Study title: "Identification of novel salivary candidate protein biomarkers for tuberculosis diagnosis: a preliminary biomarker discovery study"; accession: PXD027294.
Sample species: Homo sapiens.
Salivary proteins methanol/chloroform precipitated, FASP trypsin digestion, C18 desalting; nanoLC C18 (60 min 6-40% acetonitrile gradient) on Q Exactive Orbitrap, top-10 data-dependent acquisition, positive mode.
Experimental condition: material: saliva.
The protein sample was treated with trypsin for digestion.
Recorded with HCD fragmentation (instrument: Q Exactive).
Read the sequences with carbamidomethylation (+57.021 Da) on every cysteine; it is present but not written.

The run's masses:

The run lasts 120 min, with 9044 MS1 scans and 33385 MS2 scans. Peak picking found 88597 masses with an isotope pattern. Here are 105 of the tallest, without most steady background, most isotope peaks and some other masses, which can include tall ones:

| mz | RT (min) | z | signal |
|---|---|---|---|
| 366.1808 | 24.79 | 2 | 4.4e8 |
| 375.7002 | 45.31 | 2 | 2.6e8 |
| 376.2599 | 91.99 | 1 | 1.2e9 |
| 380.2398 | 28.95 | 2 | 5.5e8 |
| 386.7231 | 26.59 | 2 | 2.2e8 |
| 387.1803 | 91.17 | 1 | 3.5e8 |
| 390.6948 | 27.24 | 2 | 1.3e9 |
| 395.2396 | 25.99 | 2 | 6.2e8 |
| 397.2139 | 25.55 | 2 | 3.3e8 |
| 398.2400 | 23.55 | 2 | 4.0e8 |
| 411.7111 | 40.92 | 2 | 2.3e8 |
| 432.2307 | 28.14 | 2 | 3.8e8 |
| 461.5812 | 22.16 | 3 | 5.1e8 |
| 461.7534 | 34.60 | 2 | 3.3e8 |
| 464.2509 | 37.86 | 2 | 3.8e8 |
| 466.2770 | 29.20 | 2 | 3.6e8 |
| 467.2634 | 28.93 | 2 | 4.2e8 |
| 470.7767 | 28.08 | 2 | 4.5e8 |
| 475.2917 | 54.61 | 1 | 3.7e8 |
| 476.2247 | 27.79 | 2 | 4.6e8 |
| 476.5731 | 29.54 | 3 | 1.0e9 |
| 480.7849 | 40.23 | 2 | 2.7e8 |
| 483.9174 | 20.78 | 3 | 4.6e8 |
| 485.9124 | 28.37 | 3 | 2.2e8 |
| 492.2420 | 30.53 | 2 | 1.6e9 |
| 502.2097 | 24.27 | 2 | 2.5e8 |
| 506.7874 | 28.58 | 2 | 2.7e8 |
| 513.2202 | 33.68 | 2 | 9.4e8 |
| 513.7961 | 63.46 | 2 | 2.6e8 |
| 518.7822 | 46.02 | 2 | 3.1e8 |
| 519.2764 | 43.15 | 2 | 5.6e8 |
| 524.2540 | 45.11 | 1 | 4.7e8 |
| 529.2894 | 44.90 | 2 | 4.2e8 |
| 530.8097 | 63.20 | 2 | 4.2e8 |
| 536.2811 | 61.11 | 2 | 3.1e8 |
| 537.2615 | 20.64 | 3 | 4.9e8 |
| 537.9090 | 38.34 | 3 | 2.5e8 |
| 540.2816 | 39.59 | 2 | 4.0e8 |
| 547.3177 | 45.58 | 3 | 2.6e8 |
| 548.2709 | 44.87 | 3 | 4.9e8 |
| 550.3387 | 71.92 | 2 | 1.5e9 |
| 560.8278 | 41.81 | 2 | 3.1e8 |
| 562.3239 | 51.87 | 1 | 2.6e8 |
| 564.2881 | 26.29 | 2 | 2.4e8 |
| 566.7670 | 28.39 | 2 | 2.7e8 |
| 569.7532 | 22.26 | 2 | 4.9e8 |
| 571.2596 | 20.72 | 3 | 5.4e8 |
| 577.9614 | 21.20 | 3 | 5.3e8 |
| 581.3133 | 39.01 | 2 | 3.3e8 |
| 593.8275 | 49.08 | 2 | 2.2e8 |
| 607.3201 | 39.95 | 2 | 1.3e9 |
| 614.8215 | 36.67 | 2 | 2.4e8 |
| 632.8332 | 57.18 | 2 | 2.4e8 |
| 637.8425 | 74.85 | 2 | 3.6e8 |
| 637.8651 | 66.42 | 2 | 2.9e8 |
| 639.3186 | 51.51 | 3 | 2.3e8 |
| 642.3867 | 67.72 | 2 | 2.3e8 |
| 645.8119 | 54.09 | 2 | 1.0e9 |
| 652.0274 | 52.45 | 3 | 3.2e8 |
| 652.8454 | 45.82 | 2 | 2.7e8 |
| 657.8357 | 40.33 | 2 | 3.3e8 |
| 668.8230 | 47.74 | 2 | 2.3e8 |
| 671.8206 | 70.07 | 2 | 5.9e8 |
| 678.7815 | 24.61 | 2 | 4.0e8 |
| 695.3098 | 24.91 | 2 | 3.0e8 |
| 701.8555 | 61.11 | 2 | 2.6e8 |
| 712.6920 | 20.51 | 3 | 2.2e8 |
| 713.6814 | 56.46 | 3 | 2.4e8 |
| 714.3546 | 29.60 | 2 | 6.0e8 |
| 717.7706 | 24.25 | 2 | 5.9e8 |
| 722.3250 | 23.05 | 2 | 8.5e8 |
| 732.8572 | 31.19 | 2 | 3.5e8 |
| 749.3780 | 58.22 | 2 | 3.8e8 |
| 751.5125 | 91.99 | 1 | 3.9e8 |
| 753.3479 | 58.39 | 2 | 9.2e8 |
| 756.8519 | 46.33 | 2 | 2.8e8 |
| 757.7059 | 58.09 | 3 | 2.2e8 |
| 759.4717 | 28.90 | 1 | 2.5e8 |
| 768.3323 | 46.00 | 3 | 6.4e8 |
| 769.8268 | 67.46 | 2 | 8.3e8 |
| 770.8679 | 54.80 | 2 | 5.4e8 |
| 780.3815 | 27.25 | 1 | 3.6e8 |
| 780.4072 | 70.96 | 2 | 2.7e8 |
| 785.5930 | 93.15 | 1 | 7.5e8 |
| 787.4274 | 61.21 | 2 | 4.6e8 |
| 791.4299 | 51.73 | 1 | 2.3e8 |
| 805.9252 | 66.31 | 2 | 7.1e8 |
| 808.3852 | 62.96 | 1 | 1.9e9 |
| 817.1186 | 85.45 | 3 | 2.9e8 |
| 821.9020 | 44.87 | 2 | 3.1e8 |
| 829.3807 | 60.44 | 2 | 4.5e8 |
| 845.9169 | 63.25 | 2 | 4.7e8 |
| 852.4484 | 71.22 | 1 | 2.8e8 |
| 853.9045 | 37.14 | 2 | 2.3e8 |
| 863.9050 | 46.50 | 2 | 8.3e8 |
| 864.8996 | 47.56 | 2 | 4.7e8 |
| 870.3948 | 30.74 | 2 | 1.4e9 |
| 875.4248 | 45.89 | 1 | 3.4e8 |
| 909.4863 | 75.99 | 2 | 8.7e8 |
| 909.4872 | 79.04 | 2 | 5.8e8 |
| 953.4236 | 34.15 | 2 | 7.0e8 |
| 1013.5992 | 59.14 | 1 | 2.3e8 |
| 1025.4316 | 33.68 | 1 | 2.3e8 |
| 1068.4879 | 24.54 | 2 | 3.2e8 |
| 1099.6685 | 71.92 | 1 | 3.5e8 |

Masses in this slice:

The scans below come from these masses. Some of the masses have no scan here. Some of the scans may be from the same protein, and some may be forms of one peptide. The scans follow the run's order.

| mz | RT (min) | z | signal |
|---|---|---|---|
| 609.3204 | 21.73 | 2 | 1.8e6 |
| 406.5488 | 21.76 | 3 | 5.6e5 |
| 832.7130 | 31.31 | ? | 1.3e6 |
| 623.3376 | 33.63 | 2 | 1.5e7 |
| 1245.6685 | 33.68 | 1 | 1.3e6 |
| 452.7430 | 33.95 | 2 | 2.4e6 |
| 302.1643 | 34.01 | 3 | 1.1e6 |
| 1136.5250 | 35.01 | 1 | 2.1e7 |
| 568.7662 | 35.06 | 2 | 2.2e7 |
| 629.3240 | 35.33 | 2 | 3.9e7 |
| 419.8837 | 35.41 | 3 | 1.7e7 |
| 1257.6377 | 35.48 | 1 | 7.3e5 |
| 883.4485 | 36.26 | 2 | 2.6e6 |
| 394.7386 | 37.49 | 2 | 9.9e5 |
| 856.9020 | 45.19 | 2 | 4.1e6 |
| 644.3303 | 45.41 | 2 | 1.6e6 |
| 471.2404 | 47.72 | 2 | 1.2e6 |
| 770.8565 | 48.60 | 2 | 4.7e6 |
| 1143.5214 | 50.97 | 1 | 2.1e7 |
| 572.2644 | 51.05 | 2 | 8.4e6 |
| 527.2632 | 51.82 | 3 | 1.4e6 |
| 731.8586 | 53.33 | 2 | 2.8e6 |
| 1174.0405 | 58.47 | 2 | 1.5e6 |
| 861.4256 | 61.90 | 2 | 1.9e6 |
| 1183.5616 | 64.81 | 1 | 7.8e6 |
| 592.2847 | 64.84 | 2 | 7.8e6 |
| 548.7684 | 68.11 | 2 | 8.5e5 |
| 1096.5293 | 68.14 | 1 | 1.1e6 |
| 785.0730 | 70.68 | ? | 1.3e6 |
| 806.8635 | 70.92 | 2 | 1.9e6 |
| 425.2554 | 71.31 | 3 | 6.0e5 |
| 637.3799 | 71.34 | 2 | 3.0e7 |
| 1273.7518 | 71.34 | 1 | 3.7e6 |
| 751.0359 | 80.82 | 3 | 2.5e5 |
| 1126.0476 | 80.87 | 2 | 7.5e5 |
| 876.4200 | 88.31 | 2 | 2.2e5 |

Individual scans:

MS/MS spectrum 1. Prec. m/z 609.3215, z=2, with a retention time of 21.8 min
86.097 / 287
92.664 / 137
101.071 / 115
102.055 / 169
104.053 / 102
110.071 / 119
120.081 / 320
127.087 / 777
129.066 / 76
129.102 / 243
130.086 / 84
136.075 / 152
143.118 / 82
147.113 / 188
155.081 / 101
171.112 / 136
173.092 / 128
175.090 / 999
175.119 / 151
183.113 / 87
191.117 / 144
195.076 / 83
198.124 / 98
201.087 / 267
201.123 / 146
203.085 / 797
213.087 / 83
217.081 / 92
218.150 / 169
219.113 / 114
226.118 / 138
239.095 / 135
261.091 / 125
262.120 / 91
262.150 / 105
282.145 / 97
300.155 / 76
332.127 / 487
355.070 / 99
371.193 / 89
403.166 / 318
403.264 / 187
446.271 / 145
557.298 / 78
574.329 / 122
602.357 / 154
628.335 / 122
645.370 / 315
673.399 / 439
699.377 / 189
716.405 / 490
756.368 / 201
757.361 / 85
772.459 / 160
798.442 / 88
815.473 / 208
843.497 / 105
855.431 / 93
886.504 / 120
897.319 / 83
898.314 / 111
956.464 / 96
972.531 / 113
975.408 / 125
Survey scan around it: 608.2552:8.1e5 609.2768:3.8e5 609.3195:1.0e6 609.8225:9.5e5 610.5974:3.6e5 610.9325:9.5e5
Candidate peptides:
  AMEAVAAQGK(carb)AK: 0.85
  other: 0.15
From: Phosphoglycerate mutase 1 (PGAM1, P18669) (or a close relative)
Explained peaks: a2 at 175.09; b2 at 203.09; y7 at 716.41; b3 at 332.13; b4 at 403.17; y6 at 645.37; internal EA at 201.09; y1-H2O at 129.10; y8 at 815.47; y7-NH3 at 699.38; y1 at 147.11; y2 at 218.15; immonium E at 102.06; y2-NH3 at 201.12; y4 at 446.27; internal AV at 171.11; internal EA-CO at 173.09; internal ME at 261.09; y6-NH3 at 628.34; y5 at 574.33; y9 at 886.50; immonium Q at 101.07; immonium M at 104.05; internal EAV-H2O at 282.15; internal EAVA at 371.19; y8-NH3 at 798.44; y1-NH3 at 130.09; internal AV-CO at 143.12; y5-NH3 at 557.30; internal EAV at 300.16

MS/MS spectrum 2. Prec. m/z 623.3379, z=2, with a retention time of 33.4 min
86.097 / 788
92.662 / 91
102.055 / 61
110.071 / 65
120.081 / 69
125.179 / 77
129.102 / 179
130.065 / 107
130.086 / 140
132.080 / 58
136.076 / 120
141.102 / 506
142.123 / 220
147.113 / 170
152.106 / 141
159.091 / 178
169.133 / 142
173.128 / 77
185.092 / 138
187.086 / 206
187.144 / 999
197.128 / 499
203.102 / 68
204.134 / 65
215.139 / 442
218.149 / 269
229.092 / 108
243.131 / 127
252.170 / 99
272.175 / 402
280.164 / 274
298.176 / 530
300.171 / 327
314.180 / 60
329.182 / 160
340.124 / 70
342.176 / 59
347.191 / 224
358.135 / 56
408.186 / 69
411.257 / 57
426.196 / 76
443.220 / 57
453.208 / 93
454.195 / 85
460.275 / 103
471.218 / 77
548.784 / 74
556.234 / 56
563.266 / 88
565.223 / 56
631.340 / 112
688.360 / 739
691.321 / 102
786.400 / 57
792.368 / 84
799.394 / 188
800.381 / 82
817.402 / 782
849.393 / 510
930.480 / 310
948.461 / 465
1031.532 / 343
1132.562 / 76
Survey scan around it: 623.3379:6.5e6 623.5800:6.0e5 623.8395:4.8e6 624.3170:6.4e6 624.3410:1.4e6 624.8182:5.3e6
Candidate peptides:
  LTTLEGGNLEAK: 0.99
From: Lipocalin-1 (LCN1, P31025)
Explained peaks: a2 at 187.14; immonium L/I at 86.10; y8 at 817.40; y7 at 688.36; b3-H2O at 298.18; b2-H2O at 197.13; b2 at 215.14; y10 at 1031.53; y9 at 930.48; y2 at 218.15; y3 at 347.19; y8-H2O at 799.39; y1-H2O at 129.10; y1 at 147.11; y3-H2O at 329.18; y1-NH3 at 130.09; internal TT-H2O at 185.09; y6 at 631.34; internal GGN at 229.09; y4 at 460.28; y8-NH3 at 800.38; internal TT at 203.10; immonium E at 102.06; internal GGNL at 342.18; b8 at 786.40; b4-H2O at 411.26; internal EGGN at 358.14

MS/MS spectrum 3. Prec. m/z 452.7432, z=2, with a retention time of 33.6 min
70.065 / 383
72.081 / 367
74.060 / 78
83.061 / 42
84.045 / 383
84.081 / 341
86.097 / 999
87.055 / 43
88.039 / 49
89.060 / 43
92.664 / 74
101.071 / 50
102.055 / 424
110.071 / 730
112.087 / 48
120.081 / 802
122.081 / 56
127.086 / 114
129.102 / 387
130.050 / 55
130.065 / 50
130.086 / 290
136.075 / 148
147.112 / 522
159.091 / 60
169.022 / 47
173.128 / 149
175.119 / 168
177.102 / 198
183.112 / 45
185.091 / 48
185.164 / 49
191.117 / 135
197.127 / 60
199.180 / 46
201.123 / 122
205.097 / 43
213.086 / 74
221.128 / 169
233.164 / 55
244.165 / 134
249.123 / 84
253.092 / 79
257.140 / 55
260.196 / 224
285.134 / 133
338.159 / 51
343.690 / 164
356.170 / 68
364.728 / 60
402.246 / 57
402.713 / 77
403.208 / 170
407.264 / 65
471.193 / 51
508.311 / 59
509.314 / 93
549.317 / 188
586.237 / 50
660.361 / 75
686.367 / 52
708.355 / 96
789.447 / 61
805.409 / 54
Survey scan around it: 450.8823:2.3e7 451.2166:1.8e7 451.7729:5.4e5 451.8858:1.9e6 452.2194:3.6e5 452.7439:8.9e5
Candidate peptides:
  VPDQ(deam)GFIK: 0.95
From: Small proline-rich protein 3 (SPRR3, Q9UBC9)
Explained peaks: immonium L/I at 86.10; immonium F at 120.08; y1 at 147.11; y1-H2O at 129.10; immonium P at 70.07; immonium V at 72.08; immonium K-NH3 at 84.08; y1-NH3 at 130.09; y2 at 260.20; y7(2+) at 403.21; y6 at 708.36; y3 at 407.26; b2 at 197.13; y7 at 805.41; immonium D at 88.04

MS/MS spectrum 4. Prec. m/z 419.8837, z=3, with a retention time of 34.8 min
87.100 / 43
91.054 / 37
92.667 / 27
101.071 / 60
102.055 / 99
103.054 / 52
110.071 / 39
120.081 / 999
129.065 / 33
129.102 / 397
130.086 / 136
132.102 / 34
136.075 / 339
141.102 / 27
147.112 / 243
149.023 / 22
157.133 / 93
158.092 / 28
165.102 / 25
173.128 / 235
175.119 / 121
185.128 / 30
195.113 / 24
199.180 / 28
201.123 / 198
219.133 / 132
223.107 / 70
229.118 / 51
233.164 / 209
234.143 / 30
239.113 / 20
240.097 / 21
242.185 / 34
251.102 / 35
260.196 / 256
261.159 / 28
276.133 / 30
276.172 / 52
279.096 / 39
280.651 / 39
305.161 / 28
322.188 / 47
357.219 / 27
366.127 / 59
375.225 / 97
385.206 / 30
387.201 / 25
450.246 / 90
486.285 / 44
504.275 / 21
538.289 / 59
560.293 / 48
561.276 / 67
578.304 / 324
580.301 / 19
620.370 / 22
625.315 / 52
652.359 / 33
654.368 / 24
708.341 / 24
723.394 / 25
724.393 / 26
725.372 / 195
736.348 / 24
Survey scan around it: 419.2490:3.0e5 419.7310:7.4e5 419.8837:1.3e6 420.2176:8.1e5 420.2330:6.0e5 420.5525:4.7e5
Candidate peptides:
  FKVEESYDLK: 0.98
From: Serpin B3 (SERPINB3, P29508)
Explained peaks: immonium F at 120.08; y1-H2O at 129.10; immonium Y at 136.08; y2 at 260.20; y1 at 147.11; y1-NH3 at 130.09; immonium E at 102.06; y3 at 375.23; y4 at 538.29; internal SYD at 366.13; y5 at 625.32; b2 at 276.17; y2-H2O at 242.19; y3-H2O at 357.22; y6-H2O at 736.35; b4 at 504.28

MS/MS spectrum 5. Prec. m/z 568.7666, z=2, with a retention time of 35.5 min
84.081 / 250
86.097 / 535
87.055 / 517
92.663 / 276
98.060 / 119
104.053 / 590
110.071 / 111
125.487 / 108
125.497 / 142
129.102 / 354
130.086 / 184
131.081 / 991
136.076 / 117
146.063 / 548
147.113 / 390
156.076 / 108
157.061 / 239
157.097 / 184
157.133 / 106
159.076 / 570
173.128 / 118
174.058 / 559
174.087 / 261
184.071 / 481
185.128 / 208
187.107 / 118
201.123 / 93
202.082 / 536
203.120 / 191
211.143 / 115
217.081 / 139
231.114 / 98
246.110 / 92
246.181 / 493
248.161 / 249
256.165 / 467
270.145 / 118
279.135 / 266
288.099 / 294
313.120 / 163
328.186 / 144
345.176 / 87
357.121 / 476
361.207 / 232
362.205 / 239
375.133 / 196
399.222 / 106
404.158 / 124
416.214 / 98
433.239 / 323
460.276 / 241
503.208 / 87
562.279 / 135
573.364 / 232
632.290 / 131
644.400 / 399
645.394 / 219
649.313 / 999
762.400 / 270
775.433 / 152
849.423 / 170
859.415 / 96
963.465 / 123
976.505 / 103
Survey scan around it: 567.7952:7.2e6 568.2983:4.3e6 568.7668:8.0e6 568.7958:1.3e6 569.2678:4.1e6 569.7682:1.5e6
Candidate peptides:
  (ac)-MNSLSEANTK: 0.99
From: Serpin B3 (SERPINB3, P29508) (or a close relative)
Explained peaks: y6 at 649.31; immonium M at 104.05; b1 at 174.06; a1 at 146.06; immonium L/I at 86.10; immonium N at 87.06; b3-H2O at 357.12; y1 at 147.11; y1-H2O at 129.10; y4 at 433.24; b2 at 288.10; y7 at 762.40; immonium K-NH3 at 84.08; y2 at 248.16; y3 at 362.21; b3 at 375.13; y1-NH3 at 130.09; y8 at 849.42; y5 at 562.28; y6-NH3 at 632.29; y9 at 963.47; y4-NH3 at 416.21; y3-NH3 at 345.18
Probable second peptide in the scan: SASNMAIVDVK (2+, m/z 567.79): b2 at 159.08; b3 at 246.11; y2 at 246.18; y3 at 361.21; y4 at 460.28; y5 at 573.36; y6 at 644.40; y7 at 775.43; y9 at 976.51

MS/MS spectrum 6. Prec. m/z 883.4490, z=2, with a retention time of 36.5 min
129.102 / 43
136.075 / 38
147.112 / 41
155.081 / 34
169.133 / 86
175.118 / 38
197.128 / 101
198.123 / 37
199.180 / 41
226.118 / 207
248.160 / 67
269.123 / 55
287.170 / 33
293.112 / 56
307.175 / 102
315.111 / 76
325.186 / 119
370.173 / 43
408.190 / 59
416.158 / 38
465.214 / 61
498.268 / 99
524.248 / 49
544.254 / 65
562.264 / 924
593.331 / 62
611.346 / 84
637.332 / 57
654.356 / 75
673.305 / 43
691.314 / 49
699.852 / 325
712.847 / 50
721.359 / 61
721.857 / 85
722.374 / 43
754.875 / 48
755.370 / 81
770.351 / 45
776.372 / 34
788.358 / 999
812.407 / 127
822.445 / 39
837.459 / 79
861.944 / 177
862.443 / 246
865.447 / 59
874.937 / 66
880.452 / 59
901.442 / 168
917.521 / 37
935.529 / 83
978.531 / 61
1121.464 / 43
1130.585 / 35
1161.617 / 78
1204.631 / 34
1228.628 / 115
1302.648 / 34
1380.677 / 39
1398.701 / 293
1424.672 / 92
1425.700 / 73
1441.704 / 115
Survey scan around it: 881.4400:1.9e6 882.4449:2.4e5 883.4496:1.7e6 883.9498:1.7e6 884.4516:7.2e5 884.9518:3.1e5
Candidate peptides:
  (carb)-VPQPGNTKIPEPGCTK: 0.80
  other: 0.20
From: Small proline-rich protein 3 (SPRR3, Q9UBC9), if the peptide is right
Explained peaks: y7 at 788.36; y5 at 562.26; y13(2+) at 699.85; y13 at 1398.70; internal PQ at 226.12; y8 at 901.44; y15(2+) at 812.41; internal PGNTK at 498.27; internal PGNTKI at 611.35; y14-NH3(2+) at 755.37; a8 at 837.46; internal PGC at 315.11; y2 at 248.16; precursor-NH3(2+) at 874.94; y5-H2O at 544.25; y4 at 465.21; b9 at 978.53; b8 at 865.45; y3 at 408.19; internal PGN at 269.12; y14-H2O(2+) at 754.88; y7-H2O at 770.35; internal PGNT at 370.17; y1-H2O at 129.10; y1 at 147.11; y13-H2O at 1380.68; internal PGCT at 416.16; internal PQ-CO at 198.12; y10 at 1130.59; b11 at 1204.63; internal PG at 155.08

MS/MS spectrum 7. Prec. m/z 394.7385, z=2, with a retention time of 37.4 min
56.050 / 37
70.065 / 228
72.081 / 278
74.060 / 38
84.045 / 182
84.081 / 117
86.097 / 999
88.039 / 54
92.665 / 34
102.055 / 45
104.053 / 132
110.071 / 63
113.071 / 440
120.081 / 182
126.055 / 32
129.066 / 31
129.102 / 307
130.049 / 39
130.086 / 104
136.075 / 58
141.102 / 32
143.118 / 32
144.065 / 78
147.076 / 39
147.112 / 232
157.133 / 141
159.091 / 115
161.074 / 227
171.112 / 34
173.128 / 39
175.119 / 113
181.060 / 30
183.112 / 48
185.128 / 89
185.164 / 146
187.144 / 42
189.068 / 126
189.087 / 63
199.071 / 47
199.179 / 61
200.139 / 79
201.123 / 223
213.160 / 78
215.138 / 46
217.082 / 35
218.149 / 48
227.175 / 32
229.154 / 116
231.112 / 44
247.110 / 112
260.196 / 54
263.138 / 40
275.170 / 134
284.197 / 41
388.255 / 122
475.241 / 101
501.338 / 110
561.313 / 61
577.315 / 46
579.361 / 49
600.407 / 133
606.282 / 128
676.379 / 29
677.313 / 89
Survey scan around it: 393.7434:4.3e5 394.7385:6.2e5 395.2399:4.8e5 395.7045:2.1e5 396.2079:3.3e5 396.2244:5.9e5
Candidate peptides:
  GMVLLGAK: 0.99
From: Serpin B3 (SERPINB3, P29508) (or a close relative)
Explained peaks: immonium L/I at 86.10; y1-H2O at 129.10; immonium V at 72.08; y1 at 147.11; a2 at 161.07; y2-NH3 at 201.12; internal VL-CO at 185.16; y3 at 275.17; y6 at 600.41; immonium M at 104.05; b2 at 189.07; y4 at 388.26; immonium K-NH3 at 84.08; y5 at 501.34; y1-NH3 at 130.09; y2-H2O at 200.14; internal VL at 213.16; internal LL-CO at 199.18; y2 at 218.15; internal LLG at 284.20; internal LG at 171.11; internal LG-CO at 143.12; internal LL at 227.18; internal GA at 129.07

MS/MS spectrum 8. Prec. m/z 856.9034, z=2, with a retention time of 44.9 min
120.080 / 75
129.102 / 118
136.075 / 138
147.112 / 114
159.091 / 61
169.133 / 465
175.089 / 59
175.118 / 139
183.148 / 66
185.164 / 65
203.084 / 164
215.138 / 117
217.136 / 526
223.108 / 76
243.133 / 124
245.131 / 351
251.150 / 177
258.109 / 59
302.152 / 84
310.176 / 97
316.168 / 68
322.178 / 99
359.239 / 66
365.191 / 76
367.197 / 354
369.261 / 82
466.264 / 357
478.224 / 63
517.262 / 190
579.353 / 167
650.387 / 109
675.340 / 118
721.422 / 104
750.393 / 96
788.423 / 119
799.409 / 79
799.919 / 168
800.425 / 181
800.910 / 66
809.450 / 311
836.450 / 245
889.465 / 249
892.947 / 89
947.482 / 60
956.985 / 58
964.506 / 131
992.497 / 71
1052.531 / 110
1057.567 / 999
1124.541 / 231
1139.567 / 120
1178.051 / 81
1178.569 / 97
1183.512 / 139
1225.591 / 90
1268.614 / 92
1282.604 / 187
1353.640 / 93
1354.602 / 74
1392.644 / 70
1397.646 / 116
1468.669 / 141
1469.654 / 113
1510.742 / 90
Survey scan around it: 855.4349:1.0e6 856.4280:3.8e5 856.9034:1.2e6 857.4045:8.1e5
Candidate peptides:
  LMADGTCQDAAIVGYK: 0.99
From: Profilin-1 (PFN1, P07737)
Explained peaks: a2 at 217.14; y4 at 466.26; y3 at 367.20; b2 at 245.13; y8 at 836.45; y10 at 1124.54; y12 at 1282.60; y5 at 579.35; y14 at 1468.67; immonium Y at 136.08; y9 at 964.51; y1-H2O at 129.10; y13 at 1397.65; y1 at 147.11; y6 at 650.39; y7 at 721.42; y2 at 310.18; y11 at 1225.59; b3 at 316.17; y9-NH3 at 947.48; internal DAA at 258.11

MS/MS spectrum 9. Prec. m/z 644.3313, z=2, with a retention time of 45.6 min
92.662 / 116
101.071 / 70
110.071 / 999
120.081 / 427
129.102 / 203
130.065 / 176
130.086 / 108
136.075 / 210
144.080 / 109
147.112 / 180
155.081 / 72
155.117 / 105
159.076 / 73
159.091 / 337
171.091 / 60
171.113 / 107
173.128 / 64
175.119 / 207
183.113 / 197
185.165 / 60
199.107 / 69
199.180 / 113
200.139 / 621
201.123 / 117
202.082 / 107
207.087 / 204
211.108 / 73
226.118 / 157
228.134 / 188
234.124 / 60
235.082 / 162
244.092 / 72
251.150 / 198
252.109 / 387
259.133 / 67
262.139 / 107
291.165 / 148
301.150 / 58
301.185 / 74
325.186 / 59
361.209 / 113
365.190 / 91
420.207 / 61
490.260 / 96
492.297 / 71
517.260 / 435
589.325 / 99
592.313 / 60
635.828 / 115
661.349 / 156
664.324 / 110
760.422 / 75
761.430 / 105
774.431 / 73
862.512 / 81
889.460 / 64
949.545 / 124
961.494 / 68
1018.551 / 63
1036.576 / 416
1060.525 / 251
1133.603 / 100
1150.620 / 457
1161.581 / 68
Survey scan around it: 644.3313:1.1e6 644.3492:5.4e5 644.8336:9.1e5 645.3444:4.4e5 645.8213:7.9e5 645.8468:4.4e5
Candidate peptides:
  NLGNDLSNVVDK: 0.99
From: BPI fold-containing family A member 2 (BPIFA2, Q96DR5)
Explained peaks: a2 at 200.14; y10 at 1060.53; y1-H2O at 129.10; b2 at 228.13; y1 at 147.11; y6 at 661.35; y3 at 361.21; y1-NH3 at 130.09; y2 at 262.14; y7 at 774.43; b2-NH3 at 211.11; y8 at 889.46

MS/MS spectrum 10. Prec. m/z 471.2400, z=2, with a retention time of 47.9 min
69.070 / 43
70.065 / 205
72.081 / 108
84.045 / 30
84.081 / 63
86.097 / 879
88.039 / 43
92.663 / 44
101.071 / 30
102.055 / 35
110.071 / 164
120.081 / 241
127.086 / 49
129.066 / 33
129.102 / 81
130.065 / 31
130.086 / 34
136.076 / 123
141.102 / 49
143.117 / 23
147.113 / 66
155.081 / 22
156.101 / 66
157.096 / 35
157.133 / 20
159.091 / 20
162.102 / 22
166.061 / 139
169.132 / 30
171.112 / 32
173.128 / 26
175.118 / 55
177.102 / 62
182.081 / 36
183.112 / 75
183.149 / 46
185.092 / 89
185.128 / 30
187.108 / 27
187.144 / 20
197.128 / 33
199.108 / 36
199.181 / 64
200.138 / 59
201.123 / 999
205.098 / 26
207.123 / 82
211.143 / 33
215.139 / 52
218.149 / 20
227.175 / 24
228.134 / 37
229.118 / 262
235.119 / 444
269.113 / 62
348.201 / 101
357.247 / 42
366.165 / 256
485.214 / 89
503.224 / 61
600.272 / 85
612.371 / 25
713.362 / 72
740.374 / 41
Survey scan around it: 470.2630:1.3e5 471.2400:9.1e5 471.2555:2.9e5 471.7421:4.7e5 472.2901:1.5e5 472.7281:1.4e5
Candidate peptides:
  DIIPHPSY: 0.99
From: Prostasin (PRSS8, Q16651)
Explained peaks: a2 at 201.12; immonium L/I at 86.10; internal PH at 235.12; b2 at 229.12; y3 at 366.17; immonium P at 70.07; immonium H at 110.07; immonium Y at 136.08; internal IPH at 348.20; y4-H2O at 485.21; internal PS at 185.09; y5 at 600.27; internal PH-CO at 207.12; y6 at 713.36; internal II-CO at 199.18; y2 at 269.11; y4 at 503.22; internal IP-CO at 183.15; a1 at 88.04; y1 at 182.08; internal PS-CO at 157.10; internal IP at 211.14; internal II at 227.18

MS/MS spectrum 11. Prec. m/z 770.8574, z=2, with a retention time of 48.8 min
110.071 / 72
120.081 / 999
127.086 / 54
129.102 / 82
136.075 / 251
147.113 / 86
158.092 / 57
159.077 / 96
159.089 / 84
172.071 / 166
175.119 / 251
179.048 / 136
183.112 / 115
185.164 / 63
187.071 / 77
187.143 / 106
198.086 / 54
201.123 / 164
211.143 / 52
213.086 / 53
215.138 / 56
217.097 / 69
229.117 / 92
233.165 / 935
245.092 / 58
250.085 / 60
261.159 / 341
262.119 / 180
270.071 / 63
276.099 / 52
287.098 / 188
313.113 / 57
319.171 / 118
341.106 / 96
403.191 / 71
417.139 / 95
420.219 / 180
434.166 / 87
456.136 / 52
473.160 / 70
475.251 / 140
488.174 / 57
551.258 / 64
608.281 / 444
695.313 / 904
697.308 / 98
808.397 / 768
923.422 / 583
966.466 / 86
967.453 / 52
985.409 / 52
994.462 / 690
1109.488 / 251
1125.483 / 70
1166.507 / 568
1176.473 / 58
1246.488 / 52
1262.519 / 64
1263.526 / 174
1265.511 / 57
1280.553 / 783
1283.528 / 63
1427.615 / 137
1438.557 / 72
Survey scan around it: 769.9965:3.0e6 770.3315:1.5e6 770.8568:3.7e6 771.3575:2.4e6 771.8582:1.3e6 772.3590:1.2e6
Candidate peptides:
  IFNGDADLSGMTGSR: 0.99
From: Serpin B3 (SERPINB3, P29508)
Explained peaks: immonium F at 120.08; a2 at 233.17; y7 at 695.31; y13 at 1280.55; y8 at 808.40; y10 at 994.46; y9 at 923.42; y12 at 1166.51; y6 at 608.28; b2 at 261.16; y1 at 175.12; y11 at 1109.49; internal NGD at 287.10; y4 at 420.22; internal FN at 262.12; y13-NH3 at 1263.53; internal NG at 172.07; internal LS at 201.12; y14 at 1427.62; y3 at 319.17; internal LS-H2O at 183.11; internal TG at 159.08; internal DL at 229.12; internal FNGD at 434.17; internal DA at 187.07; y4-NH3 at 403.19; y5 at 551.26; y1-NH3 at 158.09; internal SGM at 276.10

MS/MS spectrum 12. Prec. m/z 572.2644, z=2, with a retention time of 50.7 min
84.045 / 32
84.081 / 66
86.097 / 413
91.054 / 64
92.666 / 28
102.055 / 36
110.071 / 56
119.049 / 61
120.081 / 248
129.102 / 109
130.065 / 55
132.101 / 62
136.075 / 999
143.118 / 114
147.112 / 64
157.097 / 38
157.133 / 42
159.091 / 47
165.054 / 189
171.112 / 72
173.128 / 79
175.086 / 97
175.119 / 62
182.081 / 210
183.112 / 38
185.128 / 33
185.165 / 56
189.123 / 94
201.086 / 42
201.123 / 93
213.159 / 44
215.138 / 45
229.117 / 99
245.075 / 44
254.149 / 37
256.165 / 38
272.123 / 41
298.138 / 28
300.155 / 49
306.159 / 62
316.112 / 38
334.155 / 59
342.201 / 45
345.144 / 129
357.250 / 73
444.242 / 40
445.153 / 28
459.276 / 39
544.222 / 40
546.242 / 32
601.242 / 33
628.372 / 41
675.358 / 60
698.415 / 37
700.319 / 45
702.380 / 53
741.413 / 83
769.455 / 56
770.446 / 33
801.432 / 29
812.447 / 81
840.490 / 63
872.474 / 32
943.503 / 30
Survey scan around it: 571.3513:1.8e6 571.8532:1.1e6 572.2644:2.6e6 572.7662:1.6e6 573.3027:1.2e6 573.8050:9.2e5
Candidate peptides:
  VEAEDVGVYY: 0.85
  other: 0.15
From: Immunoglobulin kappa variable 2D-29 (IGKV2D-29, A0A075B6S2) (or a close relative)
Explained peaks: immonium Y at 136.08; y1 at 182.08; y2 at 345.14; b2 at 229.12; a2 at 201.12; b3 at 300.16; b7 at 700.32; internal DVG at 272.12; b5 at 544.22; internal AED at 316.11; internal VGV at 256.17; immonium E at 102.06; immonium E-H2O at 84.05; internal EAED at 445.15

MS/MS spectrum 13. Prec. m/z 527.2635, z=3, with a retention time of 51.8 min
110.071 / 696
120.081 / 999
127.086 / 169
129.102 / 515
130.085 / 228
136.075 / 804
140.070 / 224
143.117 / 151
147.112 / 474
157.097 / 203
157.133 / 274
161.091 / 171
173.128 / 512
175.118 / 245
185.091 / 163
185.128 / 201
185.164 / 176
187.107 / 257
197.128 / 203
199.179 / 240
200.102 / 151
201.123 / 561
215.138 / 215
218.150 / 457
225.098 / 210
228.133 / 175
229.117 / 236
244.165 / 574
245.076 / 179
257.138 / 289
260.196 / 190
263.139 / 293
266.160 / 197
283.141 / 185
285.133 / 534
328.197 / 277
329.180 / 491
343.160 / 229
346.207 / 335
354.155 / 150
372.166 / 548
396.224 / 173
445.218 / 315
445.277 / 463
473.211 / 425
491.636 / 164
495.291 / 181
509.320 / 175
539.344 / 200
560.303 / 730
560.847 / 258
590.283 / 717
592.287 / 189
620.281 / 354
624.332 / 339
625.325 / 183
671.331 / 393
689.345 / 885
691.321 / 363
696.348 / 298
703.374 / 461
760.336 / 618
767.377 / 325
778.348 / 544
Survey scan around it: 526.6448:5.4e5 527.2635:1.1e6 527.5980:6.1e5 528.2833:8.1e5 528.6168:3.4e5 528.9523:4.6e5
Candidate peptides:
  TSFHFASLEDVQAK: 0.99
From: Serpin B3 (SERPINB3, P29508)
Explained peaks: immonium F at 120.08; y6 at 689.35; y5 at 560.30; immonium H at 110.07; b7-H2O at 760.34; y2-NH3 at 201.12; internal SFH at 372.17; b7 at 778.35; internal FH at 285.13; y1-H2O at 129.10; y3-NH3 at 329.18; y1 at 147.11; y4 at 445.28; y2 at 218.15; b4 at 473.21; y6-H2O at 671.33; b6 at 691.32; b5 at 620.28; y3 at 346.21; a4 at 445.22; y12(2+) at 696.35; internal FH-CO at 257.14; y3-H2O at 328.20; internal DVQ at 343.16; y1-NH3 at 130.09; a5 at 592.29; internal ED at 245.08; internal VQ at 228.13; a2 at 161.09; internal QA at 200.10; internal SFH-H2O at 354.16

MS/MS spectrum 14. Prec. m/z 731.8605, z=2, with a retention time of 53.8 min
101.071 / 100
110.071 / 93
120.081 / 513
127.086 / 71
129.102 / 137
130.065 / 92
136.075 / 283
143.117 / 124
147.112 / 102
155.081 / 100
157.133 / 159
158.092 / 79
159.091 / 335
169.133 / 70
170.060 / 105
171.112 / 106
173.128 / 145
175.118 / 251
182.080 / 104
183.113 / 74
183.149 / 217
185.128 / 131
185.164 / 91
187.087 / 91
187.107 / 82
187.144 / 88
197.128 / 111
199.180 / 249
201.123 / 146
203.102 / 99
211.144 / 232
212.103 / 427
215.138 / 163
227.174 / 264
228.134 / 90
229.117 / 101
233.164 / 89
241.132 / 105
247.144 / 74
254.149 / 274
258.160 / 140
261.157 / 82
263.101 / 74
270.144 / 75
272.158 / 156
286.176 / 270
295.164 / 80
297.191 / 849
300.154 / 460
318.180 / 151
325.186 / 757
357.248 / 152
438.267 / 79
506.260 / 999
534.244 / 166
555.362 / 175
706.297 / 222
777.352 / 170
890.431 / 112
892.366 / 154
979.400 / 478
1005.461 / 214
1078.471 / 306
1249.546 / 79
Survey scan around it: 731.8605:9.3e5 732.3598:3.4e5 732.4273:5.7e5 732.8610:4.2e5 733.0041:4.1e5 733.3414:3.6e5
Candidate peptides:
  LTGIVSWGDACGAR: 0.99
From: Prostasin (PRSS8, Q16651)
Explained peaks: y9 at 979.40; immonium W at 159.09; y10 at 1078.47; b3-H2O at 254.15; y1 at 175.12; y7 at 706.30; y5 at 534.24; b2 at 215.14; b3 at 272.16; y8 at 892.37; b2-H2O at 197.13; a2 at 187.14; y1-NH3 at 158.09

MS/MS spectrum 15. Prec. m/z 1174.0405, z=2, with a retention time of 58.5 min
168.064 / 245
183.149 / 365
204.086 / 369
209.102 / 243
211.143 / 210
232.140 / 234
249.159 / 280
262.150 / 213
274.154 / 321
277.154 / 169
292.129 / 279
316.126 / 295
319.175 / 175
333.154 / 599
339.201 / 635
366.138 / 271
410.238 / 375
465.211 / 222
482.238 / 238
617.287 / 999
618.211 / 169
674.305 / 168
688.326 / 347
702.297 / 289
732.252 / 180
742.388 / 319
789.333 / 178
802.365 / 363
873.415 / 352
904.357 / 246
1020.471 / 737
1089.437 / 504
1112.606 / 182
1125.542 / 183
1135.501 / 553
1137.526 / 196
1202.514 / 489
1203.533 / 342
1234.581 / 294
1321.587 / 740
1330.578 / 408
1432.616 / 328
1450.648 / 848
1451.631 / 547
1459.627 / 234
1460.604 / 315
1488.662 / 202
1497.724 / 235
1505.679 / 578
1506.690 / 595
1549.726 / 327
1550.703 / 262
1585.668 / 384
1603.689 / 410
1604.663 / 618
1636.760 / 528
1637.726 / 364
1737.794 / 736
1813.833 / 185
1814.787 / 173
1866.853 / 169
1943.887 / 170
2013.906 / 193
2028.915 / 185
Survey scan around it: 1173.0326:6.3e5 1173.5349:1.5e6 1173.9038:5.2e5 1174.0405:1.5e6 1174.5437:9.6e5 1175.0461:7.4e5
Candidate peptides:
  K(carb)FYQTSVESVDFANAPEESR: 0.75
  (carb)-KFYQTSVESVDFANAPEESR: 0.10
Same sequence; the site is what is uncertain.
From: Serpin B3 (SERPINB3, P29508)
Explained peaks (first sequence): y5 at 617.29; y13 at 1450.65; y12 at 1321.59; y9 at 1020.47; y16 at 1737.79; internal FAN at 333.15; y10 at 1135.50; y15 at 1636.76; y7 at 802.37; y8 at 873.42; y6 at 688.33; y13-H2O at 1432.62; y14 at 1549.73; y11 at 1234.58; b3 at 482.24; b3-NH3 at 465.21; y2 at 262.15; y18 at 2028.92; b2 at 319.18

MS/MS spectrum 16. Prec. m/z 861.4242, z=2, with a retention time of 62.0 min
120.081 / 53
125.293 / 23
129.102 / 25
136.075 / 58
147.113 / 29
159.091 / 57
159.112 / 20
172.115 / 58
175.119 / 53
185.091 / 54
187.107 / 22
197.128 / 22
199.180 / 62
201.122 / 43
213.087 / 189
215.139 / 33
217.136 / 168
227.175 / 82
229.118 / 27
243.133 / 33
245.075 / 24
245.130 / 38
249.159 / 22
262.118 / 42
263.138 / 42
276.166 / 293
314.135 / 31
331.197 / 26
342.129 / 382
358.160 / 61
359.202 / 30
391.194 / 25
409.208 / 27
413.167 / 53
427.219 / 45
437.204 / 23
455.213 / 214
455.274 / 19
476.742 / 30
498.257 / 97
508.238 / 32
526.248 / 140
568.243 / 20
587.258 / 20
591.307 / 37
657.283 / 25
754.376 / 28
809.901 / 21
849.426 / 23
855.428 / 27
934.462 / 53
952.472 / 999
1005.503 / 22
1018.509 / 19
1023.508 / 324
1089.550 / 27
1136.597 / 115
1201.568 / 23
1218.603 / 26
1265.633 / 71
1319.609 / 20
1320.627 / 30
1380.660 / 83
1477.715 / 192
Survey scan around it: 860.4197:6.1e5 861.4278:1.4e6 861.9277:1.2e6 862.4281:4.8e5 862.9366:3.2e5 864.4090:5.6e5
Candidate peptides:
  MIPDELAPTYSLDTR: 0.99
From: Echinoderm microtubule-associated protein-like 2 (EML2, O95834)
Explained peaks: y8 at 952.47; internal PDE at 342.13; y9 at 1023.51; y2 at 276.17; internal IPDE at 455.21; y13 at 1477.72; internal PD at 213.09; a2 at 217.14; internal PDELA at 526.25; y10 at 1136.60; y12 at 1380.66; y11 at 1265.63; internal DEL at 358.16; immonium Y at 136.08; internal PD-CO at 185.09; y8-H2O at 934.46; y1 at 175.12; internal SL at 201.12; b2 at 245.13; y5 at 591.31; internal EL-CO at 215.14; internal EL at 243.13; y8(2+) at 476.74; y6 at 754.38; internal LD at 229.12; y7 at 855.43; y3 at 391.19; internal DE at 245.08; b8-H2O at 849.43; y9-H2O at 1005.50; b5-H2O at 568.24

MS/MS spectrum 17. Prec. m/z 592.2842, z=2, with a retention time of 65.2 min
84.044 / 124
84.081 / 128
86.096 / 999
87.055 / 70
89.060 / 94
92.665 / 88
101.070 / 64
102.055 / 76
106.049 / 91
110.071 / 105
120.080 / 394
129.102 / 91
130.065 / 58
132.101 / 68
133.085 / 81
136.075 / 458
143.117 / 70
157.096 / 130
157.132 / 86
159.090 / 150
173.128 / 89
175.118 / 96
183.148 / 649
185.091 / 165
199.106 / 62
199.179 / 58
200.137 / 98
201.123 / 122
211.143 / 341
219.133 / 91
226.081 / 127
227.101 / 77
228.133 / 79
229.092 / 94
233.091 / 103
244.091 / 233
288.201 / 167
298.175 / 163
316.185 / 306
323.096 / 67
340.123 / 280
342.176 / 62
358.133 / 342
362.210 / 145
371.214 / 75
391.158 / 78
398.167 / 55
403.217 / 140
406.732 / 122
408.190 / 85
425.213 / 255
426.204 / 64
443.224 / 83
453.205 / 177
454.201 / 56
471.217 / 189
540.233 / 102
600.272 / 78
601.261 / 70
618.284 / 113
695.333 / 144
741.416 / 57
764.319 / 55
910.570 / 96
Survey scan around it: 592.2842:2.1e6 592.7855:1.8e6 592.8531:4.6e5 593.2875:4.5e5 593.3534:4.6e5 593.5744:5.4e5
Candidate peptides:
  ENNIFYSPIS: 0.99
From: Serpin B3 (SERPINB3, P29508) (or a close relative)
Explained peaks: immonium L/I at 86.10; internal PI-CO at 183.15; immonium Y at 136.08; immonium F at 120.08; b3 at 358.13; internal PI at 211.14; y3 at 316.19; b3-H2O at 340.12; b2 at 244.09; b4 at 471.22; b4-H2O at 453.21; internal SP at 185.09; y3-H2O at 298.18; y6-H2O at 695.33; y4 at 403.22; internal SP-CO at 157.10; b2-H2O at 226.08; immonium E-H2O at 84.04; y2-H2O at 201.12; b5 at 618.28; internal NI-CO at 200.14; internal NN at 229.09; y2 at 219.13; y1 at 106.05; a4 at 443.22; internal NI at 228.13; b5-H2O at 600.27; a1 at 102.06; immonium N at 87.06; b5-NH3 at 601.26; internal NNI at 342.18; internal FYS at 398.17; b6-NH3 at 764.32

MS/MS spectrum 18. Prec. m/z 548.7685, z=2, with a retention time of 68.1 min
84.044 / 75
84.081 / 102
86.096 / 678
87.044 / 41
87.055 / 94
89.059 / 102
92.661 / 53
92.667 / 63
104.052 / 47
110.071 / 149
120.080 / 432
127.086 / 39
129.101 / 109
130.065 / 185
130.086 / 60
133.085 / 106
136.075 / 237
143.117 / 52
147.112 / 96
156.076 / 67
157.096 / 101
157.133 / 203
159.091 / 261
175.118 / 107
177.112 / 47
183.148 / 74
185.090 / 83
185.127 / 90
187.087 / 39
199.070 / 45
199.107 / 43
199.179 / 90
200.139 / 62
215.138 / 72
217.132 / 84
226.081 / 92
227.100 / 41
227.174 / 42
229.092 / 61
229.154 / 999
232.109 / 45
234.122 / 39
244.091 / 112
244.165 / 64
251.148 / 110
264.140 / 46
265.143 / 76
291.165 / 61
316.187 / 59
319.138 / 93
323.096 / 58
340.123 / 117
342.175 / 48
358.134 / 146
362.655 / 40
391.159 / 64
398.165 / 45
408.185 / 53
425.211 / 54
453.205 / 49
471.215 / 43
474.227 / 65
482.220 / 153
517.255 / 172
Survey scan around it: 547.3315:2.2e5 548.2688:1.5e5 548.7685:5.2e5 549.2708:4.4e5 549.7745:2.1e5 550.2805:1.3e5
Relative to scan 17, this peptide measures about 87.03 Da lighter. The peaks in common include that scan's b2, b3 and b4. Moved by the same mass: that scan's y3 to 229.15 (y2 here), y4 to 316.19 (y3 here).
Candidate peptides:
  ENNIFYSPI: 0.98
From: Serpin B3 (SERPINB3, P29508) (or a close relative)
Explained peaks: y2 at 229.15; immonium L/I at 86.10; immonium F at 120.08; immonium Y at 136.08; b3 at 358.13; b3-H2O at 340.12; b2 at 244.09; internal SP-CO at 157.10; immonium N at 87.06; b2-H2O at 226.08; internal SP at 185.09; immonium E-H2O at 84.04; internal NN at 229.09; y3 at 316.19; b4-H2O at 453.21; internal NNI at 342.18; b4 at 471.22

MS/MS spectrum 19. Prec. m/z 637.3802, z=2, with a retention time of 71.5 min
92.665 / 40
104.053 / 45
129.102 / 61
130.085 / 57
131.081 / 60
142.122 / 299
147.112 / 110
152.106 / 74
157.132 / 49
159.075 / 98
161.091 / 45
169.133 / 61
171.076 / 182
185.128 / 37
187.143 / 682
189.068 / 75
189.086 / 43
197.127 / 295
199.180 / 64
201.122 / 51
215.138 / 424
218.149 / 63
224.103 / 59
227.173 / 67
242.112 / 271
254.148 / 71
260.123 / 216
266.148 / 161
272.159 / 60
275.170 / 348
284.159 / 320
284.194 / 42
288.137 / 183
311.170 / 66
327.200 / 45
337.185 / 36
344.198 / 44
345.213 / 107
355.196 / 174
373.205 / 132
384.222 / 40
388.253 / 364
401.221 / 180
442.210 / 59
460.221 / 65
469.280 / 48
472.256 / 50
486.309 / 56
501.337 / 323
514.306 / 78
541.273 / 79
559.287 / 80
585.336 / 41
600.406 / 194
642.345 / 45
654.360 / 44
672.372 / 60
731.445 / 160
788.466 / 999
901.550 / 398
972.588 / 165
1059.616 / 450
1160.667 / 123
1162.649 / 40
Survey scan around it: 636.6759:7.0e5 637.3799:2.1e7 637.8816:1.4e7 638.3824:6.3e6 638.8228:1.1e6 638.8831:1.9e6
Against scan 7, the neutral mass is about 485.28 Da heavier. Recurring here: scan 7's y1, y2, y3, y4, y5 and y6.
Candidate peptides:
  ITSALGMVLLGAK: 0.99
From: Serpin B3 (SERPINB3, P29508) (or a close relative)
Explained peaks: y8 at 788.47; a2 at 187.14; y11 at 1059.62; b2 at 215.14; y9 at 901.55; y4 at 388.25; y3 at 275.17; y5 at 501.34; b3-H2O at 284.16; b2-H2O at 197.13; internal TSA-H2O at 242.11; internal TSA at 260.12; y6 at 600.41; internal GMV at 288.14; internal TS-H2O at 171.08; internal LGMV at 401.22; b4-H2O at 355.20; y10 at 972.59; y7 at 731.45; b4 at 373.21; y12 at 1160.67; y1 at 147.11; a4 at 345.21; internal SA at 159.08; internal GM at 189.07; internal SAL-H2O at 254.15; internal LL at 227.17; internal LL-CO at 199.18; y2 at 218.15; y1-H2O at 129.10; internal SAL at 272.16; internal SA-CO at 131.08; y1-NH3 at 130.09; y2-NH3 at 201.12; internal AL-CO at 157.13; internal TS-CO at 161.09; immonium M at 104.05; internal MVL at 344.20; internal TS at 189.09; internal LLG at 284.19; internal AL at 185.13

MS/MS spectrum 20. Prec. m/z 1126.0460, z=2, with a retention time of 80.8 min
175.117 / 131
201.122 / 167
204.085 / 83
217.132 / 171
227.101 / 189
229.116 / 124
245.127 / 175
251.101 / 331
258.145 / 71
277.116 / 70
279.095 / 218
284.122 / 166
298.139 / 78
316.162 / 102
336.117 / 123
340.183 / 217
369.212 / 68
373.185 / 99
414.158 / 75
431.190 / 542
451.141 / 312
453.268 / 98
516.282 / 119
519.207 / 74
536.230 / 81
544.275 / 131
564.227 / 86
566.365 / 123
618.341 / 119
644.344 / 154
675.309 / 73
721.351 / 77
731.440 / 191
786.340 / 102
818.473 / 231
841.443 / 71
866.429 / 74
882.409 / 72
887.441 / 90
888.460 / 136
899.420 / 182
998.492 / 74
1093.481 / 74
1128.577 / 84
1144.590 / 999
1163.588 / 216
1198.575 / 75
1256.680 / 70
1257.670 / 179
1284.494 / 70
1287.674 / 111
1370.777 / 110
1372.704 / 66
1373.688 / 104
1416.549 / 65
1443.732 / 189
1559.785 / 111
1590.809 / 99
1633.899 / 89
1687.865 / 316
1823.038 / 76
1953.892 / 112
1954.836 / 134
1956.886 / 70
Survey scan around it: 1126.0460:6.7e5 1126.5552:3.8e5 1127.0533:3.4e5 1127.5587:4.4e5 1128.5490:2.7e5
Candidate peptides:
  DYGDLPFADIPNDSPFQIVK: 0.99
From: Arginase-1 (ARG1, P05089)
Explained peaks: y10 at 1144.59; internal PFAD at 431.19; a2 at 251.10; y15 at 1687.87; b4 at 451.14; y7 at 818.47; b2 at 279.10; y6 at 731.44; y13 at 1443.73; y11 at 1257.67; internal PFADI at 544.28; b3 at 336.12; internal PFA at 316.16; y14 at 1590.81; internal PFQ at 373.19; b5 at 564.23; a5 at 536.23; internal PNDS at 414.16; y12 at 1372.70

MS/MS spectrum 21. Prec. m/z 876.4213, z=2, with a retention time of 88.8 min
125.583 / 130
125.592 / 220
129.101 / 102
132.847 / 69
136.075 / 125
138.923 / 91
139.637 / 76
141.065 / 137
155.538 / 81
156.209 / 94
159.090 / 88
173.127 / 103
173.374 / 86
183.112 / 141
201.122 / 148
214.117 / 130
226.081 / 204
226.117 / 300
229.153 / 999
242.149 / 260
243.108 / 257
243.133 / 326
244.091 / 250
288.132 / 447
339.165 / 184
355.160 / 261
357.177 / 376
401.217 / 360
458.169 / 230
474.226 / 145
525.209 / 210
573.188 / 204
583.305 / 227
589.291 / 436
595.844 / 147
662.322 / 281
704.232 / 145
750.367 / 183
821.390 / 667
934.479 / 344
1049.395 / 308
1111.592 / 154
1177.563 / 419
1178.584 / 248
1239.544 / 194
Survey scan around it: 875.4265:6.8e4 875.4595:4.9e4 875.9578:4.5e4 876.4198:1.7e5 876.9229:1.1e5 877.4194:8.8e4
Candidate peptides: unknown

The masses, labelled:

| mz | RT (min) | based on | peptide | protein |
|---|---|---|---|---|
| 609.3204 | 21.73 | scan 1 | AMEAVAAQGK(carb)AK | PGAM1 (or a close relative) |
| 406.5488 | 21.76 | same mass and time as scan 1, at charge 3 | AMEAVAAQGK(carb)AK | PGAM1 (or a close relative) |
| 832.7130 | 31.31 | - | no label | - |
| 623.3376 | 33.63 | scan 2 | LTTLEGGNLEAK | LCN1 |
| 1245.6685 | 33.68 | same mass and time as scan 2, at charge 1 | LTTLEGGNLEAK | LCN1 |
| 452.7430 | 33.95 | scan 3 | VPDQ(deam)GFIK | SPRR3 |
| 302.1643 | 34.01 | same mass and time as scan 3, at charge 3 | VPDQ(deam)GFIK | SPRR3 |
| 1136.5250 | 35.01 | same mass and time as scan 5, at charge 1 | (ac)-MNSLSEANTK | SERPINB3 (or a close relative) |
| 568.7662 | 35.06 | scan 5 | (ac)-MNSLSEANTK | SERPINB3 (or a close relative) |
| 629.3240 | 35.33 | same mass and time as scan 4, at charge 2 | FKVEESYDLK | SERPINB3 |
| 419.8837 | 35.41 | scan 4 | FKVEESYDLK | SERPINB3 |
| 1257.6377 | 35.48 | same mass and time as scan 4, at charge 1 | FKVEESYDLK | SERPINB3 |
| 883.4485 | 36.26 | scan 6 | (carb)-VPQPGNTKIPEPGCTK (uncertain) | SPRR3, if the peptide is right |
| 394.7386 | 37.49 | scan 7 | GMVLLGAK | SERPINB3 (or a close relative) |
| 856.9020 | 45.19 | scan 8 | LMADGTCQDAAIVGYK | PFN1 |
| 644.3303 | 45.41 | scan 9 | NLGNDLSNVVDK | BPIFA2 |
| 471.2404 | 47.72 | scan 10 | DIIPHPSY | PRSS8 |
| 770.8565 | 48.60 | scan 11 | IFNGDADLSGMTGSR | SERPINB3 |
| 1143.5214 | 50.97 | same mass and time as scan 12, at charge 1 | VEAEDVGVYY | IGKV2D-29 (or a close relative) |
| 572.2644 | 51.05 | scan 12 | VEAEDVGVYY | IGKV2D-29 (or a close relative) |
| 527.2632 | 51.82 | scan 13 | TSFHFASLEDVQAK | SERPINB3 |
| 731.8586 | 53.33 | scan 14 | LTGIVSWGDACGAR | PRSS8 |
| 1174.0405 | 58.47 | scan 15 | K(carb)FYQTSVESVDFANAPEESR (site uncertain) | SERPINB3 |
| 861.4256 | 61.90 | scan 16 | MIPDELAPTYSLDTR | EML2 |
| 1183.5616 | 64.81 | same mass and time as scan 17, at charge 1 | ENNIFYSPIS | SERPINB3 (or a close relative) |
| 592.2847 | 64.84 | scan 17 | ENNIFYSPIS | SERPINB3 (or a close relative) |
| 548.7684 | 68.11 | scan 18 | ENNIFYSPI | SERPINB3 (or a close relative) |
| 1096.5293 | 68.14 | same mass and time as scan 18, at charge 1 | ENNIFYSPI | SERPINB3 (or a close relative) |
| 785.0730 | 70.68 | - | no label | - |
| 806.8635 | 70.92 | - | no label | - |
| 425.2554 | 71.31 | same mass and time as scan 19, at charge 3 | ITSALGMVLLGAK | SERPINB3 (or a close relative) |
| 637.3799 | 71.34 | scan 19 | ITSALGMVLLGAK | SERPINB3 (or a close relative) |
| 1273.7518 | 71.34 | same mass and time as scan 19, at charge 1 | ITSALGMVLLGAK | SERPINB3 (or a close relative) |
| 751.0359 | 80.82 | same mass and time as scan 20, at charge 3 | DYGDLPFADIPNDSPFQIVK | ARG1 |
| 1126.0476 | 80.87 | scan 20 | DYGDLPFADIPNDSPFQIVK | ARG1 |
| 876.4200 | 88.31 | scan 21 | no label | - |

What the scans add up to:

- Scans 4, 5, 7, 11, 13, 15, 17, 18 and 19: 9 peptides of Serpin B3 (SERPINB3, P29508). These scans cover residues 1-10, 24-46, 125-144, 217-230, 287-296 and 307-321 of its 390 residues. 5 of the peptides could also come from a close relative.
- Scans 10 and 14: 2 peptides of Prostasin (PRSS8, Q16651). These scans cover residues 119-126 and 252-265 of its 343 residues.